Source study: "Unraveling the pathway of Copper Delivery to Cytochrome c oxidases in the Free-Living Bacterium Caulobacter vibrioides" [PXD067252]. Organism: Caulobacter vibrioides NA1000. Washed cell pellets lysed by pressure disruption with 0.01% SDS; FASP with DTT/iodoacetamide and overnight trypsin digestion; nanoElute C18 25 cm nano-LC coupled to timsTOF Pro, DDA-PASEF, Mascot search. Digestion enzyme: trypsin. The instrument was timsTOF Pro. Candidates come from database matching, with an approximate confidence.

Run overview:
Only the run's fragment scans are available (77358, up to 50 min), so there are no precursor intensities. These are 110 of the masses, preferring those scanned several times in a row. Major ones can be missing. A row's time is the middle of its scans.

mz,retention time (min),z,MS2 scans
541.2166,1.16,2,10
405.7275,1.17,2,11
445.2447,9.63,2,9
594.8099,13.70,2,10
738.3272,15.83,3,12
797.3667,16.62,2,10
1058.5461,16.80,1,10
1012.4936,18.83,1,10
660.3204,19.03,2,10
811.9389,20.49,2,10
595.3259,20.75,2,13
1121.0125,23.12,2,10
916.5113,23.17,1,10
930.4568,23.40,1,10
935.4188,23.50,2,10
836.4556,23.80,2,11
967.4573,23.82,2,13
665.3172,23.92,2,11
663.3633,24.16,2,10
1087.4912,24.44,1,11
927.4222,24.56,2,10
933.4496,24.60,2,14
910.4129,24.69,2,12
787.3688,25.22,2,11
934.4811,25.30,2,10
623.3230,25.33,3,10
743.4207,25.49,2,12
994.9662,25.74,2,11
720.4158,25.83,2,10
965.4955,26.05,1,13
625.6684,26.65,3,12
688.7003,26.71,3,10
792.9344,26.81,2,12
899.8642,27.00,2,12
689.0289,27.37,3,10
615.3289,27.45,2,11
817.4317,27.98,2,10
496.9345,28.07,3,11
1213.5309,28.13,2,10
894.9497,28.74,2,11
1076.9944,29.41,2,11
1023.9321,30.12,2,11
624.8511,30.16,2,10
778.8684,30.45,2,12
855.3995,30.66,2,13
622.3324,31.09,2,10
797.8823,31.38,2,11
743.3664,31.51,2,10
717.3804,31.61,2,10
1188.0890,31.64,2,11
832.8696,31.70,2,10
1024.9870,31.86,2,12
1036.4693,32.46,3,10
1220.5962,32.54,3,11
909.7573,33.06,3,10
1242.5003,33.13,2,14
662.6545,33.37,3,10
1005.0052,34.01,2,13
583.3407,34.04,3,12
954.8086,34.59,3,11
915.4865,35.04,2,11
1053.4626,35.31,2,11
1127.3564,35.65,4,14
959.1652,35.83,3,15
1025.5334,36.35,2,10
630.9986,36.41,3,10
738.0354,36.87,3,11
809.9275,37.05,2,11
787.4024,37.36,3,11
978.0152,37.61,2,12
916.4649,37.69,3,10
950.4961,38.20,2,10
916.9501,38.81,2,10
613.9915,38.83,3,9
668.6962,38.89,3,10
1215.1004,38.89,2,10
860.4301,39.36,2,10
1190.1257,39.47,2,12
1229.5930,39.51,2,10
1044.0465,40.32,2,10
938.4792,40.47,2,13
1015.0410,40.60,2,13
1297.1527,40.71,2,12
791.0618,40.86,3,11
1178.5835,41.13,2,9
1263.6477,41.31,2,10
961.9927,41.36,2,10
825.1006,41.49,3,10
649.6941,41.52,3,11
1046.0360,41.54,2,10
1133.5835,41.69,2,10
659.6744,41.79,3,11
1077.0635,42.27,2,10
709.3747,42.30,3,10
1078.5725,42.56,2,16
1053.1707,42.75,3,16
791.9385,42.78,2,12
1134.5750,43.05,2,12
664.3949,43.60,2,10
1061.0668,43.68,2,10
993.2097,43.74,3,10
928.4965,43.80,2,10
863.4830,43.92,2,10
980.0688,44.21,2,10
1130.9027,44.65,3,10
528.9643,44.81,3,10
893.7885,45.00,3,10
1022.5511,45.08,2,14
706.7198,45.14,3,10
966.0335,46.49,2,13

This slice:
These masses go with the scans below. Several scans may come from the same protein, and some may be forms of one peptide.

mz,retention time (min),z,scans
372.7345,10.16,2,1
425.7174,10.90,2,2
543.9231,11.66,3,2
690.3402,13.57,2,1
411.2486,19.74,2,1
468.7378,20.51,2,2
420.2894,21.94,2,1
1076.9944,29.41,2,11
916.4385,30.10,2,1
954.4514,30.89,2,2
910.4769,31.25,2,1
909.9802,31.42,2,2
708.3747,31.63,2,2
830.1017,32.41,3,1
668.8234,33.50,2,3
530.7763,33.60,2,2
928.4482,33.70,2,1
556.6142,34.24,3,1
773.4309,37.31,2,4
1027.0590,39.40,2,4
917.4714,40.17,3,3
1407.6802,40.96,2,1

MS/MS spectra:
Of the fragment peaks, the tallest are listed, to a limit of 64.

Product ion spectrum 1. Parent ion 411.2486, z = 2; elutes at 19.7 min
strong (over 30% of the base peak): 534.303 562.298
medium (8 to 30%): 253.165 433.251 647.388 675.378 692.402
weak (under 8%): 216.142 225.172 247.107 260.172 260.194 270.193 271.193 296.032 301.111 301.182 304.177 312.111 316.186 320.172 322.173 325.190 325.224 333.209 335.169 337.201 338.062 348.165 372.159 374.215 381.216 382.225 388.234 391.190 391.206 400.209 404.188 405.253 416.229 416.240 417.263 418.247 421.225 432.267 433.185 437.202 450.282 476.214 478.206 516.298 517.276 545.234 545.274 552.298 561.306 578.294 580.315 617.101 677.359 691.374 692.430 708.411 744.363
Ions assigned: 260.194 = y2, 708.411 = y6, 320.172 = b3, 562.298 = b5, 675.378 = b6, 691.374 = y6-NH3, 534.303 = a5, 647.388 = a6
Peptide call: IHS[Dehydrated]EILK [low, 40%]; else IHSE[Dehydrated]ILK [very low, 10%]; else something unlisted [low, 50%]
Localization is not certain.

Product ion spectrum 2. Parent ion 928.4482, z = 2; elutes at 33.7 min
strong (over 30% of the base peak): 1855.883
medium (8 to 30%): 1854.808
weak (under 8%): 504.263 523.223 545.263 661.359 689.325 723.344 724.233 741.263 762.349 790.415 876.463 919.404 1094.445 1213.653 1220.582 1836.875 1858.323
Ions assigned: 661.359 = y6, 790.415 = y7, 1220.582 = y11, 523.223 = b5, 723.344 = b7, 689.325 = b13-H2O²⁺, 1855.883 = prec
Peptide call: HAAQDLSDDIETVTGQR [fairly high, 90%]

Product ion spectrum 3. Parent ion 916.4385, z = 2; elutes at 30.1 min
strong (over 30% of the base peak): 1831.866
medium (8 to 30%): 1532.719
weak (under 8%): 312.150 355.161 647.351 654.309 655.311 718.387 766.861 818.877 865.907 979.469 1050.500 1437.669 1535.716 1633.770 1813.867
Ions assigned: 647.351 = y5, 718.387 = y6, 979.469 = y8, 1050.500 = y9, 1532.719 = y13, 766.861 = y13²⁺, 1633.770 = y14, 865.907 = y15²⁺, 654.309 = b6, 1831.866 = prec
Peptide call: TPTPQEQATC[Carbamidomethyl]APFVER [high, 99%]

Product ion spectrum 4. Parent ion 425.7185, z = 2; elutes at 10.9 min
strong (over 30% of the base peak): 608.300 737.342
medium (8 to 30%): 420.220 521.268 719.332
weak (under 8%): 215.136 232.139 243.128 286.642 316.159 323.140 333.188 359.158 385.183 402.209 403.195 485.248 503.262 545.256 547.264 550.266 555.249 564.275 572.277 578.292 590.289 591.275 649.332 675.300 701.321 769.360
Ions assigned: 232.139 = y2, 333.188 = y3, 420.220 = y4, 521.268 = y5, 608.300 = y6, 737.342 = y7, 316.159 = y3-NH3, 402.209 = y4-H2O, 403.195 = y4-NH3, 503.262 = y5-H2O, 590.289 = y6-H2O, 591.275 = y6-NH3, 719.332 = y7-H2O, 215.136 = a2
Peptide call: LESTSTGR [high, 99%]

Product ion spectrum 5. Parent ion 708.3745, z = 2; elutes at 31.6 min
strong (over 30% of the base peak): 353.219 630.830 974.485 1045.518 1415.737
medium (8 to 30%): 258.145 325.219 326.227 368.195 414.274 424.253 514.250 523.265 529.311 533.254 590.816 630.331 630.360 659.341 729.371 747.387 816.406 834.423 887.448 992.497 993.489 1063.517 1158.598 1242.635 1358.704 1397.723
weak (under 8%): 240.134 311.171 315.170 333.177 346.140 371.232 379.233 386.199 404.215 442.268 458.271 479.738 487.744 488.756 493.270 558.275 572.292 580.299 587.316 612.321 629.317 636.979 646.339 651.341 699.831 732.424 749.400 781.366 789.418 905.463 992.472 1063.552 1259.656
Ions assigned: no ion series assigned
Peptide call: no peptide assigned

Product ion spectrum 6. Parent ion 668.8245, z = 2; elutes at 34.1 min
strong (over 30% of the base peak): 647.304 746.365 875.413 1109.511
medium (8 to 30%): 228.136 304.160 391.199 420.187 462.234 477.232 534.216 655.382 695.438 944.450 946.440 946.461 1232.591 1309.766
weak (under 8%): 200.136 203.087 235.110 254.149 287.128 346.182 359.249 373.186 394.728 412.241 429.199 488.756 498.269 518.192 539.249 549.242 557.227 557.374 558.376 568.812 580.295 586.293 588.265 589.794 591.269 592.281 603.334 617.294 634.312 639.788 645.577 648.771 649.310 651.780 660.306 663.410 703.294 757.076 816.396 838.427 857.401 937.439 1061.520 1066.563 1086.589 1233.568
Ions assigned: 304.160 = y2, 534.216 = y4, 647.304 = y5, 746.365 = y6, 875.413 = y7, 946.440 = y8, 1109.511 = y9, 228.136 = b2, 391.199 = b3, 462.234 = b4, 591.269 = b5, 857.401 = y7-H2O, 429.199 = y7-H2O²⁺, 373.186 = b3-H2O, 200.136 = a2, 660.306 = prec-NH3²⁺, 235.110 = internal-YA, 477.232 = internal-IYAQ[Deamidated]
Peptide call: NIYAQ[Deamidated]VIDDER [high, 99%]

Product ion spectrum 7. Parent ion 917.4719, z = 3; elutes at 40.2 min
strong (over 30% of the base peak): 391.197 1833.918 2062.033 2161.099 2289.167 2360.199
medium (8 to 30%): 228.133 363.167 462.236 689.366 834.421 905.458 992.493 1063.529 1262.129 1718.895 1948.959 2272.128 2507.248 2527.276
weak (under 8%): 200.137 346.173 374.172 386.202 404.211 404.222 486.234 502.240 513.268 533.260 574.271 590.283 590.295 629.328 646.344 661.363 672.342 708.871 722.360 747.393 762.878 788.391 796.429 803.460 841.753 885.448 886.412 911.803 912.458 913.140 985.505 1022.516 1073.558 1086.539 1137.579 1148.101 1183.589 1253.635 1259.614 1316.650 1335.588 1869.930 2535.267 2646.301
Compared with scan 6, this peptide measures about 1413.76 Da heavier. Shared peaks include that scan's b2, b3 and b4. Shifted by that mass: that scan's y7 to 2289.167 (y22 here), y8 to 2360.199 (y23 here).
Ions assigned: 404.211 = y4, 533.260 = y5, 646.344 = y6, 747.393 = y7, 834.421 = y8, 905.458 = y9, 992.493 = y10, 1063.529 = y11, 1718.895 = y17, 1833.918 = y18, 1948.959 = y19, 2062.033 = y20, 2161.099 = y21, 2289.167 = y22, 2360.199 = y23, 1262.129 = y24²⁺, 228.133 = b2, 391.197 = b3, 462.236 = b4, 590.295 = b5, 689.366 = b6, 386.202 = y4-H2O, 708.871 = y15-NH3²⁺, 1022.516 = y20-H2O²⁺, 2272.128 = y22-NH3, 1253.635 = y24-NH3²⁺, 374.172 = b3-NH3, 672.342 = b6-NH3, 200.137 = a2, 911.803 = prec-NH3³⁺, 363.167 = internal-YAQ
Peptide call: NIYAQVIDDERGVTLASASTLEAEGK [high, 99%]

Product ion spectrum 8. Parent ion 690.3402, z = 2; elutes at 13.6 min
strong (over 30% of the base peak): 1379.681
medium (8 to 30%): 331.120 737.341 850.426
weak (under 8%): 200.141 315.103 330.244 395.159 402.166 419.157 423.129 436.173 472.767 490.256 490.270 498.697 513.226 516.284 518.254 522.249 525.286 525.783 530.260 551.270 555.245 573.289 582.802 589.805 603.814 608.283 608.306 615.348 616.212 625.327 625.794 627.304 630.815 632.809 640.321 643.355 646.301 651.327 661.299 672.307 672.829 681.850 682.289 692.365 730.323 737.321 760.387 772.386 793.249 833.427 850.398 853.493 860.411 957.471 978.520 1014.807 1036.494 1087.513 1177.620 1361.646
Ions assigned: 608.306 = y6, 737.341 = y7, 850.426 = y8, 978.520 = y9, 525.286 = y10²⁺, 582.802 = y11²⁺, 331.120 = b3, 402.166 = b4, 530.260 = b5, 772.386 = b7, 516.284 = y10-H2O²⁺, 630.815 = y12-H2O²⁺, 513.226 = b5-NH3, 625.327 = b6-H2O, 1379.681 = prec, 525.783 = y10²⁺ M+1
Peptide call: TNDAKLESTSTGR [high, 99%]

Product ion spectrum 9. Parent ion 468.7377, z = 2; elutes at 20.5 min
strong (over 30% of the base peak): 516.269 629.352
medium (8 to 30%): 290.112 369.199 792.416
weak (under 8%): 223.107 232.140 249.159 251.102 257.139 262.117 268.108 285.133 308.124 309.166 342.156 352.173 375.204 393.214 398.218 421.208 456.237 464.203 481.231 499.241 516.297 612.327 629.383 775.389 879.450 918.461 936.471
Ions assigned: 232.140 = y2, 369.199 = y3, 516.269 = y4, 629.352 = y5, 792.416 = y6, 879.450 = y7, 308.124 = b3, 421.208 = b4, 352.173 = y3-NH3, 499.241 = y4-NH3, 612.327 = y5-NH3, 775.389 = y6-NH3, 290.112 = b3-H2O, 393.214 = a4, 936.471 = prec, 223.107 = internal-SY-CO, 251.102 = internal-SY, 257.139 = internal-FH-CO, 285.133 = internal-FH, 342.156 = internal-FHG, 398.218 = internal-IFH
Peptide call: GSYIFHGR [high, 99%]

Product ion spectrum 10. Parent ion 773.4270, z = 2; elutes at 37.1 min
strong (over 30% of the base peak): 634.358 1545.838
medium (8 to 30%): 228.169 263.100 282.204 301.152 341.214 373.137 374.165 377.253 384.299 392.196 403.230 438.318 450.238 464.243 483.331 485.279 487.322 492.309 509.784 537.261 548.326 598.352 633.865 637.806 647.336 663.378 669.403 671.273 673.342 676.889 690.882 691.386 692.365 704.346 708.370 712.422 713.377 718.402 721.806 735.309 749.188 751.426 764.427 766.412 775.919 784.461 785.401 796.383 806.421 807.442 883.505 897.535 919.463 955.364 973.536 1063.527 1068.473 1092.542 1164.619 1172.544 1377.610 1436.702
Ions assigned: 450.238 = y4, 806.421 = y7, 1063.527 = y10, 228.169 = b2, 483.331 = b5, 598.352 = b6, 669.403 = b7, 633.865 = b13²⁺, 690.882 = b14²⁺, 263.100 = y2-NH3, 764.427 = prec-H2O²⁺, 1545.838 = prec
Peptide call: VKALADAAREAGLNF [high, 99%]

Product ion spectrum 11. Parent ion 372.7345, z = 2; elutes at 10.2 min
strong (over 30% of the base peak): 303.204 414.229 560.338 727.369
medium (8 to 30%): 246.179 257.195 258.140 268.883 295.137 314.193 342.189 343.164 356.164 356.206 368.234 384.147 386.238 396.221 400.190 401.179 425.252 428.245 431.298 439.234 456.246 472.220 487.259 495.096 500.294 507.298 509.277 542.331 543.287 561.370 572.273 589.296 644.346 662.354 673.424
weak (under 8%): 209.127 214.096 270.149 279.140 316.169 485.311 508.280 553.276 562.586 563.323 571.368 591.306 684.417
Ions assigned: 246.179 = y2, 303.204 = y3, 431.298 = y4, 560.338 = y5, 673.424 = y6, 542.331 = y5-H2O
Peptide call: AIEKGVK [high, 99%]

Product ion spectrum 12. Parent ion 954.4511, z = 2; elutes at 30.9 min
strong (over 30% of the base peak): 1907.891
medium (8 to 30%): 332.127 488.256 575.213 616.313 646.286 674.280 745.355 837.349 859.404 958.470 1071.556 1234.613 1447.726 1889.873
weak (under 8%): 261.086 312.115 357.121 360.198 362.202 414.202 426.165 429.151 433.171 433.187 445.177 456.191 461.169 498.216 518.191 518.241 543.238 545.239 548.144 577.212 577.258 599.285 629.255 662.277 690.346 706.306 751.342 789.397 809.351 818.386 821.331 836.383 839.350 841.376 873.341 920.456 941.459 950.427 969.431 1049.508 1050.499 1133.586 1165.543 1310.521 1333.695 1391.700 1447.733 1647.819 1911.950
Ions assigned: 360.198 = y3, 488.256 = y4, 616.313 = y5, 745.355 = y6, 859.404 = y7, 958.470 = y8, 1071.556 = y9, 1234.613 = y10, 1333.695 = y11, 1447.726 = y13, 1647.819 = y15, 261.086 = b2, 332.127 = b3, 461.169 = b4, 518.191 = b5, 575.213 = b6, 674.280 = b7, 837.349 = b8, 950.427 = b9, 1049.508 = b10, 599.285 = y5-NH3, 646.286 = a7, 809.351 = a8, 1907.891 = prec
Peptide call: MEAEGGVYLVNEQQNAR [high, 99%]

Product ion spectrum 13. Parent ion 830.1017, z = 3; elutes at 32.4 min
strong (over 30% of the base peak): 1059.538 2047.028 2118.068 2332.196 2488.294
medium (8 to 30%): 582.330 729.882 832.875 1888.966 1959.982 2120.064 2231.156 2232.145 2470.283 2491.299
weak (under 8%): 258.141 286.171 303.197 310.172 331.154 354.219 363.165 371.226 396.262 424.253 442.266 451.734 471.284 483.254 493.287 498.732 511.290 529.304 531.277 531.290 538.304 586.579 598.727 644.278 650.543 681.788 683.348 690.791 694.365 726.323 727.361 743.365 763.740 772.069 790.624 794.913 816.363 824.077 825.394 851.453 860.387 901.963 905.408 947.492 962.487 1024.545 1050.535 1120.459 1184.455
Ions assigned: 303.197 = y3, 694.365 = y15²⁺, 729.882 = y16²⁺, 1888.966 = y20, 1959.982 = y21, 2047.028 = y22, 2118.068 = y23, 1059.538 = y23²⁺, 2231.156 = y24, 2332.196 = y25, 258.141 = b3, 371.226 = b4, 442.266 = b5, 529.304 = b6, 286.171 = y3-NH3, 1050.535 = y23-H2O²⁺, 424.253 = b5-H2O, 511.290 = b6-H2O, 582.330 = b7-H2O, 2488.294 = prec, 2232.145 = y24 M+1
Peptide call: GVTLASASTLEAEGKGADKDAAAAVGK [fairly high, 90%]

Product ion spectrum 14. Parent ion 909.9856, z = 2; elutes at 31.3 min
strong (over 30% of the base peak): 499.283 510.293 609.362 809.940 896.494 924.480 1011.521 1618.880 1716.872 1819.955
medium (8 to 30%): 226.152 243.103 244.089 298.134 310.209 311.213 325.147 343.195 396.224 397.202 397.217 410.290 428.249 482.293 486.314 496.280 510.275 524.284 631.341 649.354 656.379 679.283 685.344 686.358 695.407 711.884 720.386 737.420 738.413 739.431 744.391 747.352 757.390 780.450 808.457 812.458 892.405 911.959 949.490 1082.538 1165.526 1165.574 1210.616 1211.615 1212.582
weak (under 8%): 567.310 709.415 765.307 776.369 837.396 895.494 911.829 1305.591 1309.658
Ions assigned: 428.249 = y4, 499.283 = y5, 685.344 = y7, 924.480 = y10, 1011.521 = y11, 1082.538 = y12, 1210.616 = y13, 1309.658 = y14, 711.884 = y15²⁺, 1618.880 = y17, 809.940 = y17²⁺, 298.134 = b3, 397.202 = b4, 510.293 = b5, 609.362 = b6, 737.420 = b7, 808.457 = b8, 895.494 = b9, 720.386 = b7-NH3, 1211.615 = y13 M+1
Peptide call: AEPVLVQASPAAGEAPSPK [high, 99%]

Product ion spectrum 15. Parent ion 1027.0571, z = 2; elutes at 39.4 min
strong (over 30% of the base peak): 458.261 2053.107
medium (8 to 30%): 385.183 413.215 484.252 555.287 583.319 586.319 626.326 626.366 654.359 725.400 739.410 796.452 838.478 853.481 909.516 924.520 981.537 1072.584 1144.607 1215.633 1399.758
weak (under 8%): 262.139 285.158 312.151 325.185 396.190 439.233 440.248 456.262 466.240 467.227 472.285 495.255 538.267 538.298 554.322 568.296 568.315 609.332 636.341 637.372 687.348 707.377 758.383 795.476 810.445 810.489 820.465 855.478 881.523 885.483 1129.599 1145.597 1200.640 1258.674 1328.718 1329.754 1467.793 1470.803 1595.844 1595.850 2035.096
Ions assigned: 262.139 = y2, 458.261 = y4, 586.319 = y5, 796.452 = y7, 853.481 = y8, 924.520 = y9, 981.537 = y10, 1144.607 = y11, 1215.633 = y12, 1328.718 = y13, 1399.758 = y14, 1470.803 = y15, 285.158 = b4, 413.215 = b5, 484.252 = b6, 583.319 = b7, 654.359 = b8, 725.400 = b9, 838.478 = b10, 909.516 = b11, 1072.584 = b12, 1129.599 = b13, 1200.640 = b14, 1467.793 = b17, 1595.850 = b18, 440.248 = y4-H2O, 568.315 = y5-H2O, 396.190 = b5-NH3, 466.240 = b6-H2O, 467.227 = b6-NH3, 636.341 = b8-H2O, 707.377 = b9-H2O, 820.465 = b10-H2O, 626.366 = a8, 810.489 = a10, 881.523 = a11, 2053.107 = prec, 325.185 = internal-QPV
Peptide call: VGGAQAVAALAYGAGPIQPVDK [high, 99%]

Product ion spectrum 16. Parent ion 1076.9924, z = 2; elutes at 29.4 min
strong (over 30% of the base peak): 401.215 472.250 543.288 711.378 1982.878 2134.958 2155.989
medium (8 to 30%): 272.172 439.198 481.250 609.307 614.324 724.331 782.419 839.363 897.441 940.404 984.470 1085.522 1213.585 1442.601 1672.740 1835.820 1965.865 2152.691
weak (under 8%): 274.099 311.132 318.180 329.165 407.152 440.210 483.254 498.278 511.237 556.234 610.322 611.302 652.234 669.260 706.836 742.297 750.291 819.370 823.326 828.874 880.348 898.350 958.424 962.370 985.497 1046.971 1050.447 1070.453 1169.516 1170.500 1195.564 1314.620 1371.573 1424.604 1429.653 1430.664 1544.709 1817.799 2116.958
Ions assigned: 272.172 = y2, 401.215 = y3, 472.250 = y4, 543.288 = y5, 614.324 = y6, 711.378 = y7, 782.419 = y8, 897.441 = y9, 984.470 = y10, 1085.522 = y11, 1213.585 = y12, 1314.620 = y13, 1429.653 = y14, 1544.709 = y15, 1672.740 = y16, 1835.820 = y17, 1982.878 = y18, 318.180 = b3, 481.250 = b4, 609.307 = b5, 724.331 = b6, 839.363 = b7, 940.404 = b8, 1169.516 = b10, 1371.573 = b12, 1442.601 = b13, 1195.564 = y12-H2O, 1817.799 = y17-H2O, 1965.865 = y18-NH3, 1050.447 = b9-H2O, 1424.604 = b13-H2O, 439.198 = internal-FYQ, 1430.664 = y14 M+1
Peptide call: AVFYQDDTQTSDAPAAAEPR [high, 99%]

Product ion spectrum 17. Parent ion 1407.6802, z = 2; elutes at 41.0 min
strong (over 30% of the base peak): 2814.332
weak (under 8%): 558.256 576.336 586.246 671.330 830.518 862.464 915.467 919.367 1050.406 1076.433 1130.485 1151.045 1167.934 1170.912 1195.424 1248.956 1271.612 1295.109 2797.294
Ions assigned: 558.256 = b6, 671.330 = b7, 915.467 = b9, 1271.612 = b13, 2814.332 = prec
Peptide call: GVSDAQLMIIGEGPGADEDAQGQPFVGR [low, 60%]; else something unlisted [low, 40%]

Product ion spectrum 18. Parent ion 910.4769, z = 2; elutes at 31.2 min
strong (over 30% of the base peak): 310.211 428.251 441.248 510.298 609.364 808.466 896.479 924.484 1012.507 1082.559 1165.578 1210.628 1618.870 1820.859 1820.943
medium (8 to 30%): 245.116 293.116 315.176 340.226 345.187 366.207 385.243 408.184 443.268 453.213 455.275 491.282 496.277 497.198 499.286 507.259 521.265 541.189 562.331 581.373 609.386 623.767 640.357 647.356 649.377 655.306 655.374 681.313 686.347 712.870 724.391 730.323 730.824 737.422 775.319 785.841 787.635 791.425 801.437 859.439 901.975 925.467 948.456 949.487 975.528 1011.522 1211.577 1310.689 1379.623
Ions assigned: 428.251 = y4, 499.286 = y5, 924.484 = y10, 1011.522 = y11, 1082.559 = y12, 1210.628 = y13, 1618.870 = y17, 510.298 = b5, 609.364 = b6, 737.422 = b7, 808.466 = b8, 801.437 = y17-NH3²⁺, 791.425 = b8-NH3, 975.528 = b10-NH3, 581.373 = a6
Peptide call: AEPVLVQASPAAGEAPSPK selected as M+1 [low, 55%]; else AEPVLVQ[Deamidated]ASPAAGEAPSPK [very low, 20%]; else something unlisted [very low, 25%]
The 1 Da shift has two readings: isotope or deamidation.

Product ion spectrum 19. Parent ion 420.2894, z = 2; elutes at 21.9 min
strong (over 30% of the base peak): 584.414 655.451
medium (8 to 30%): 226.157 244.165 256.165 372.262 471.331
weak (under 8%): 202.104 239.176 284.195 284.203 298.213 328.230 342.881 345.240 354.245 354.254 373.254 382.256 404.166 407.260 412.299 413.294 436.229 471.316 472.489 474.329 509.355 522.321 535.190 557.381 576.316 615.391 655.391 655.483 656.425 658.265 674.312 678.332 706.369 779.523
Ions assigned: 244.165 = y2, 372.262 = y3, 471.331 = y4, 584.414 = y5, 655.451 = y6, 328.230 = y6²⁺, 256.165 = b3, 226.157 = y2-H2O, 284.195 = y5-NH3²⁺, 298.213 = internal-IAL
Peptide call: AIALVKPK [high, 99%]

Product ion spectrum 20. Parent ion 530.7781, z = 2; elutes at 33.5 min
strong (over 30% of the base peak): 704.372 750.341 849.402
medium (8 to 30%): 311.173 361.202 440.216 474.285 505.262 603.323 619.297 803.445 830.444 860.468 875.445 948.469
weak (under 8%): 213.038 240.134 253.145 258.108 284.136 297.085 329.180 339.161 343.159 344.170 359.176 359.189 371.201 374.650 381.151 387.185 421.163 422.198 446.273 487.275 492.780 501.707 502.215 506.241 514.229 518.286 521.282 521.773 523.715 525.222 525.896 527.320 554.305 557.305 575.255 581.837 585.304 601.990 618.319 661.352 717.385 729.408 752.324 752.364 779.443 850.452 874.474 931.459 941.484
Ions assigned: 361.202 = y2, 474.285 = y3, 603.323 = y4, 704.372 = y5, 803.445 = y6, 860.468 = y7, 258.108 = b3, 344.170 = y2-NH3, 585.304 = y4-H2O, 339.161 = b4-H2O, 440.216 = b5-H2O, 521.773 = prec-H2O²⁺
Peptide call: EAGVTEIWR [high, 99%]

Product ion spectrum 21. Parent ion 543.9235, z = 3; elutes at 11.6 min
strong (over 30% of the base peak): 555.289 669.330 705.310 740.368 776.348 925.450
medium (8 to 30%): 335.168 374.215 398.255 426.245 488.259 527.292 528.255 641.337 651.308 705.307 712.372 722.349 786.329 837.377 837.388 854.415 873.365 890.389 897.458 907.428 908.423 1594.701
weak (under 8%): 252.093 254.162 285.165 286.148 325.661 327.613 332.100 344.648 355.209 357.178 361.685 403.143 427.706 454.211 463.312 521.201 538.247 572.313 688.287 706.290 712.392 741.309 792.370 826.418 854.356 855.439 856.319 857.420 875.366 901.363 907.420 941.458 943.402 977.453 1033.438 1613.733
Ions assigned: 374.215 = y3, 488.259 = y4, 705.310 = y6, 776.348 = y7, 890.389 = y8, 254.162 = b2, 355.209 = b3, 426.245 = b4, 555.289 = b5, 669.330 = b6, 335.168 = b6²⁺, 740.368 = b7, 854.415 = b8, 427.706 = b8²⁺, 925.450 = b9, 285.165 = y2-H2O, 286.148 = y2-NH3, 528.255 = y5-NH3, 688.287 = y6-NH3, 344.648 = y6-NH3²⁺, 873.365 = y8-NH3, 361.685 = b7-H2O²⁺, 837.388 = b8-NH3, 907.428 = b9-H2O, 908.423 = b9-NH3, 527.292 = a5, 641.337 = a6, 712.372 = a7, 826.418 = a8, 897.458 = a9, 332.100 = internal-C[Carbamidomethyl]GN
Peptide call: RPTAENANAC[Carbamidomethyl]GNAQR [high, 99%]

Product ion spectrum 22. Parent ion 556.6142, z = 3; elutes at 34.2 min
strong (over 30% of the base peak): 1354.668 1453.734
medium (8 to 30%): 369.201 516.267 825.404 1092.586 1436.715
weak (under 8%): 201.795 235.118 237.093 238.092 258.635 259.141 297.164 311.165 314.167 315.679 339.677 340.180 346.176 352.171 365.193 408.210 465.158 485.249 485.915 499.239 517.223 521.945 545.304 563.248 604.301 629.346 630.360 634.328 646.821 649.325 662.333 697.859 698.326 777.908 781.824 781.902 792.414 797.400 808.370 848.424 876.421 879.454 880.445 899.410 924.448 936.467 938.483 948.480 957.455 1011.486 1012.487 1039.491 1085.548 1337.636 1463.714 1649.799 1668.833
Relative to scan 9, the neutral mass is about 731.36 Da heavier. Recurring here: scan 9's y3, y4, y5, y6 and y7. Shifted by that mass: that scan's b3 to 1039.491 (b9 here).
Ions assigned: 369.201 = y3, 516.267 = y4, 258.635 = y4²⁺, 629.346 = y5, 792.414 = y6, 879.454 = y7, 936.467 = y8, 1092.586 = y9, 604.301 = y10²⁺, 1354.668 = y11, 1453.734 = y12, 485.249 = y12³⁺, 314.167 = b3, 876.421 = b8, 1039.491 = b9, 1436.715 = b12, 352.171 = y3-NH3, 499.239 = y4-NH3, 1337.636 = y11-NH3, 848.424 = a8, 1011.486 = a9, 1012.487 = a9 M+1
Peptide call: DVVFDRGSYIFHGR [high, 99%]

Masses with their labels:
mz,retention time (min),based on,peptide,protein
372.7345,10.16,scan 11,AIEKGVK,rplR
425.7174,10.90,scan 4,LESTSTGR,OstA-like protein (A0A0H3CDU2)
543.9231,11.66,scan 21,RPTAENANAC[Carbamidomethyl]GNAQR,OstA-like protein (A0A0H3CDU2)
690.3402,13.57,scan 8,TNDAKLESTSTGR,OstA-like protein (A0A0H3CDU2)
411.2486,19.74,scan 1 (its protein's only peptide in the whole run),IHS[Dehydrated]EILK (only a guess),"PYGM of Oryctolagus cuniculus, a contaminant, if the peptide is right (rests on one peptide)"
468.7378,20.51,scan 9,GSYIFHGR,rplR
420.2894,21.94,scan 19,AIALVKPK,Type-4 uracil-DNA glycosylase (A0A0H3C7U1)
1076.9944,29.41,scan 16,AVFYQDDTQTSDAPAAAEPR,OstA-like protein (A0A0H3CDU2)
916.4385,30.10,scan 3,TPTPQEQATC[Carbamidomethyl]APFVER,Type-4 uracil-DNA glycosylase (A0A0H3C7U1)
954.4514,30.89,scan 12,MEAEGGVYLVNEQQNAR,OstA-like protein (A0A0H3CDU2)
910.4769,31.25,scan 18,AEPVLVQASPAAGEAPSPK selected as M+1 (uncertain),"AraC-family transcriptional regulator (A0A0H3CA73), if the peptide is right"
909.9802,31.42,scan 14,AEPVLVQASPAAGEAPSPK,AraC-family transcriptional regulator (A0A0H3CA73)
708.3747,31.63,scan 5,unassigned,-
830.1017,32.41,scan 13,GVTLASASTLEAEGKGADKDAAAAVGK,rplR
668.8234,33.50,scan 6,NIYAQ[Deamidated]VIDDER,rplR
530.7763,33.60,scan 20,EAGVTEIWR,hisD
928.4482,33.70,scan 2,HAAQDLSDDIETVTGQR,Family 67 glycosyl hydrolase protein (A0A0H3C783)
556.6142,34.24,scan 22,DVVFDRGSYIFHGR,rplR
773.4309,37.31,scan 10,VKALADAAREAGLNF,rplR
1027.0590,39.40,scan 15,VGGAQAVAALAYGAGPIQPVDK,hisD
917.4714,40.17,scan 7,NIYAQVIDDERGVTLASASTLEAEGK,rplR
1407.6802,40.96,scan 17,GVSDAQLMIIGEGPGADEDAQGQPFVGR (uncertain),"Type-4 uracil-DNA glycosylase (A0A0H3C7U1), if the peptide is right"

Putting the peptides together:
- Scans 3 and 19: 2 peptides of Type-4 uracil-DNA glycosylase (CCNA_01394, A0A0H3C7U1). These scans cover residues 172-195 of its 273 residues. Scan 17 may belong here too.
- Scans 4, 8, 12, 16 and 21: 5 peptides of OstA-like protein (CCNA_03715, A0A0H3CDU2). These scans cover residues 77-108, 147-159 and 167-186 of its 186 residues.
- Scans 6, 7, 9, 10, 11, 13 and 22: 7 peptides of Large ribosomal subunit protein uL18 (rplR, B8H4F0). These scans cover residues 38-75 and 81-116 of its 116 residues.
- Scans 15 and 20: 2 peptides of Histidinol dehydrogenase (hisD, Q9A5V1). These scans cover residues 175-205 of its 428 residues.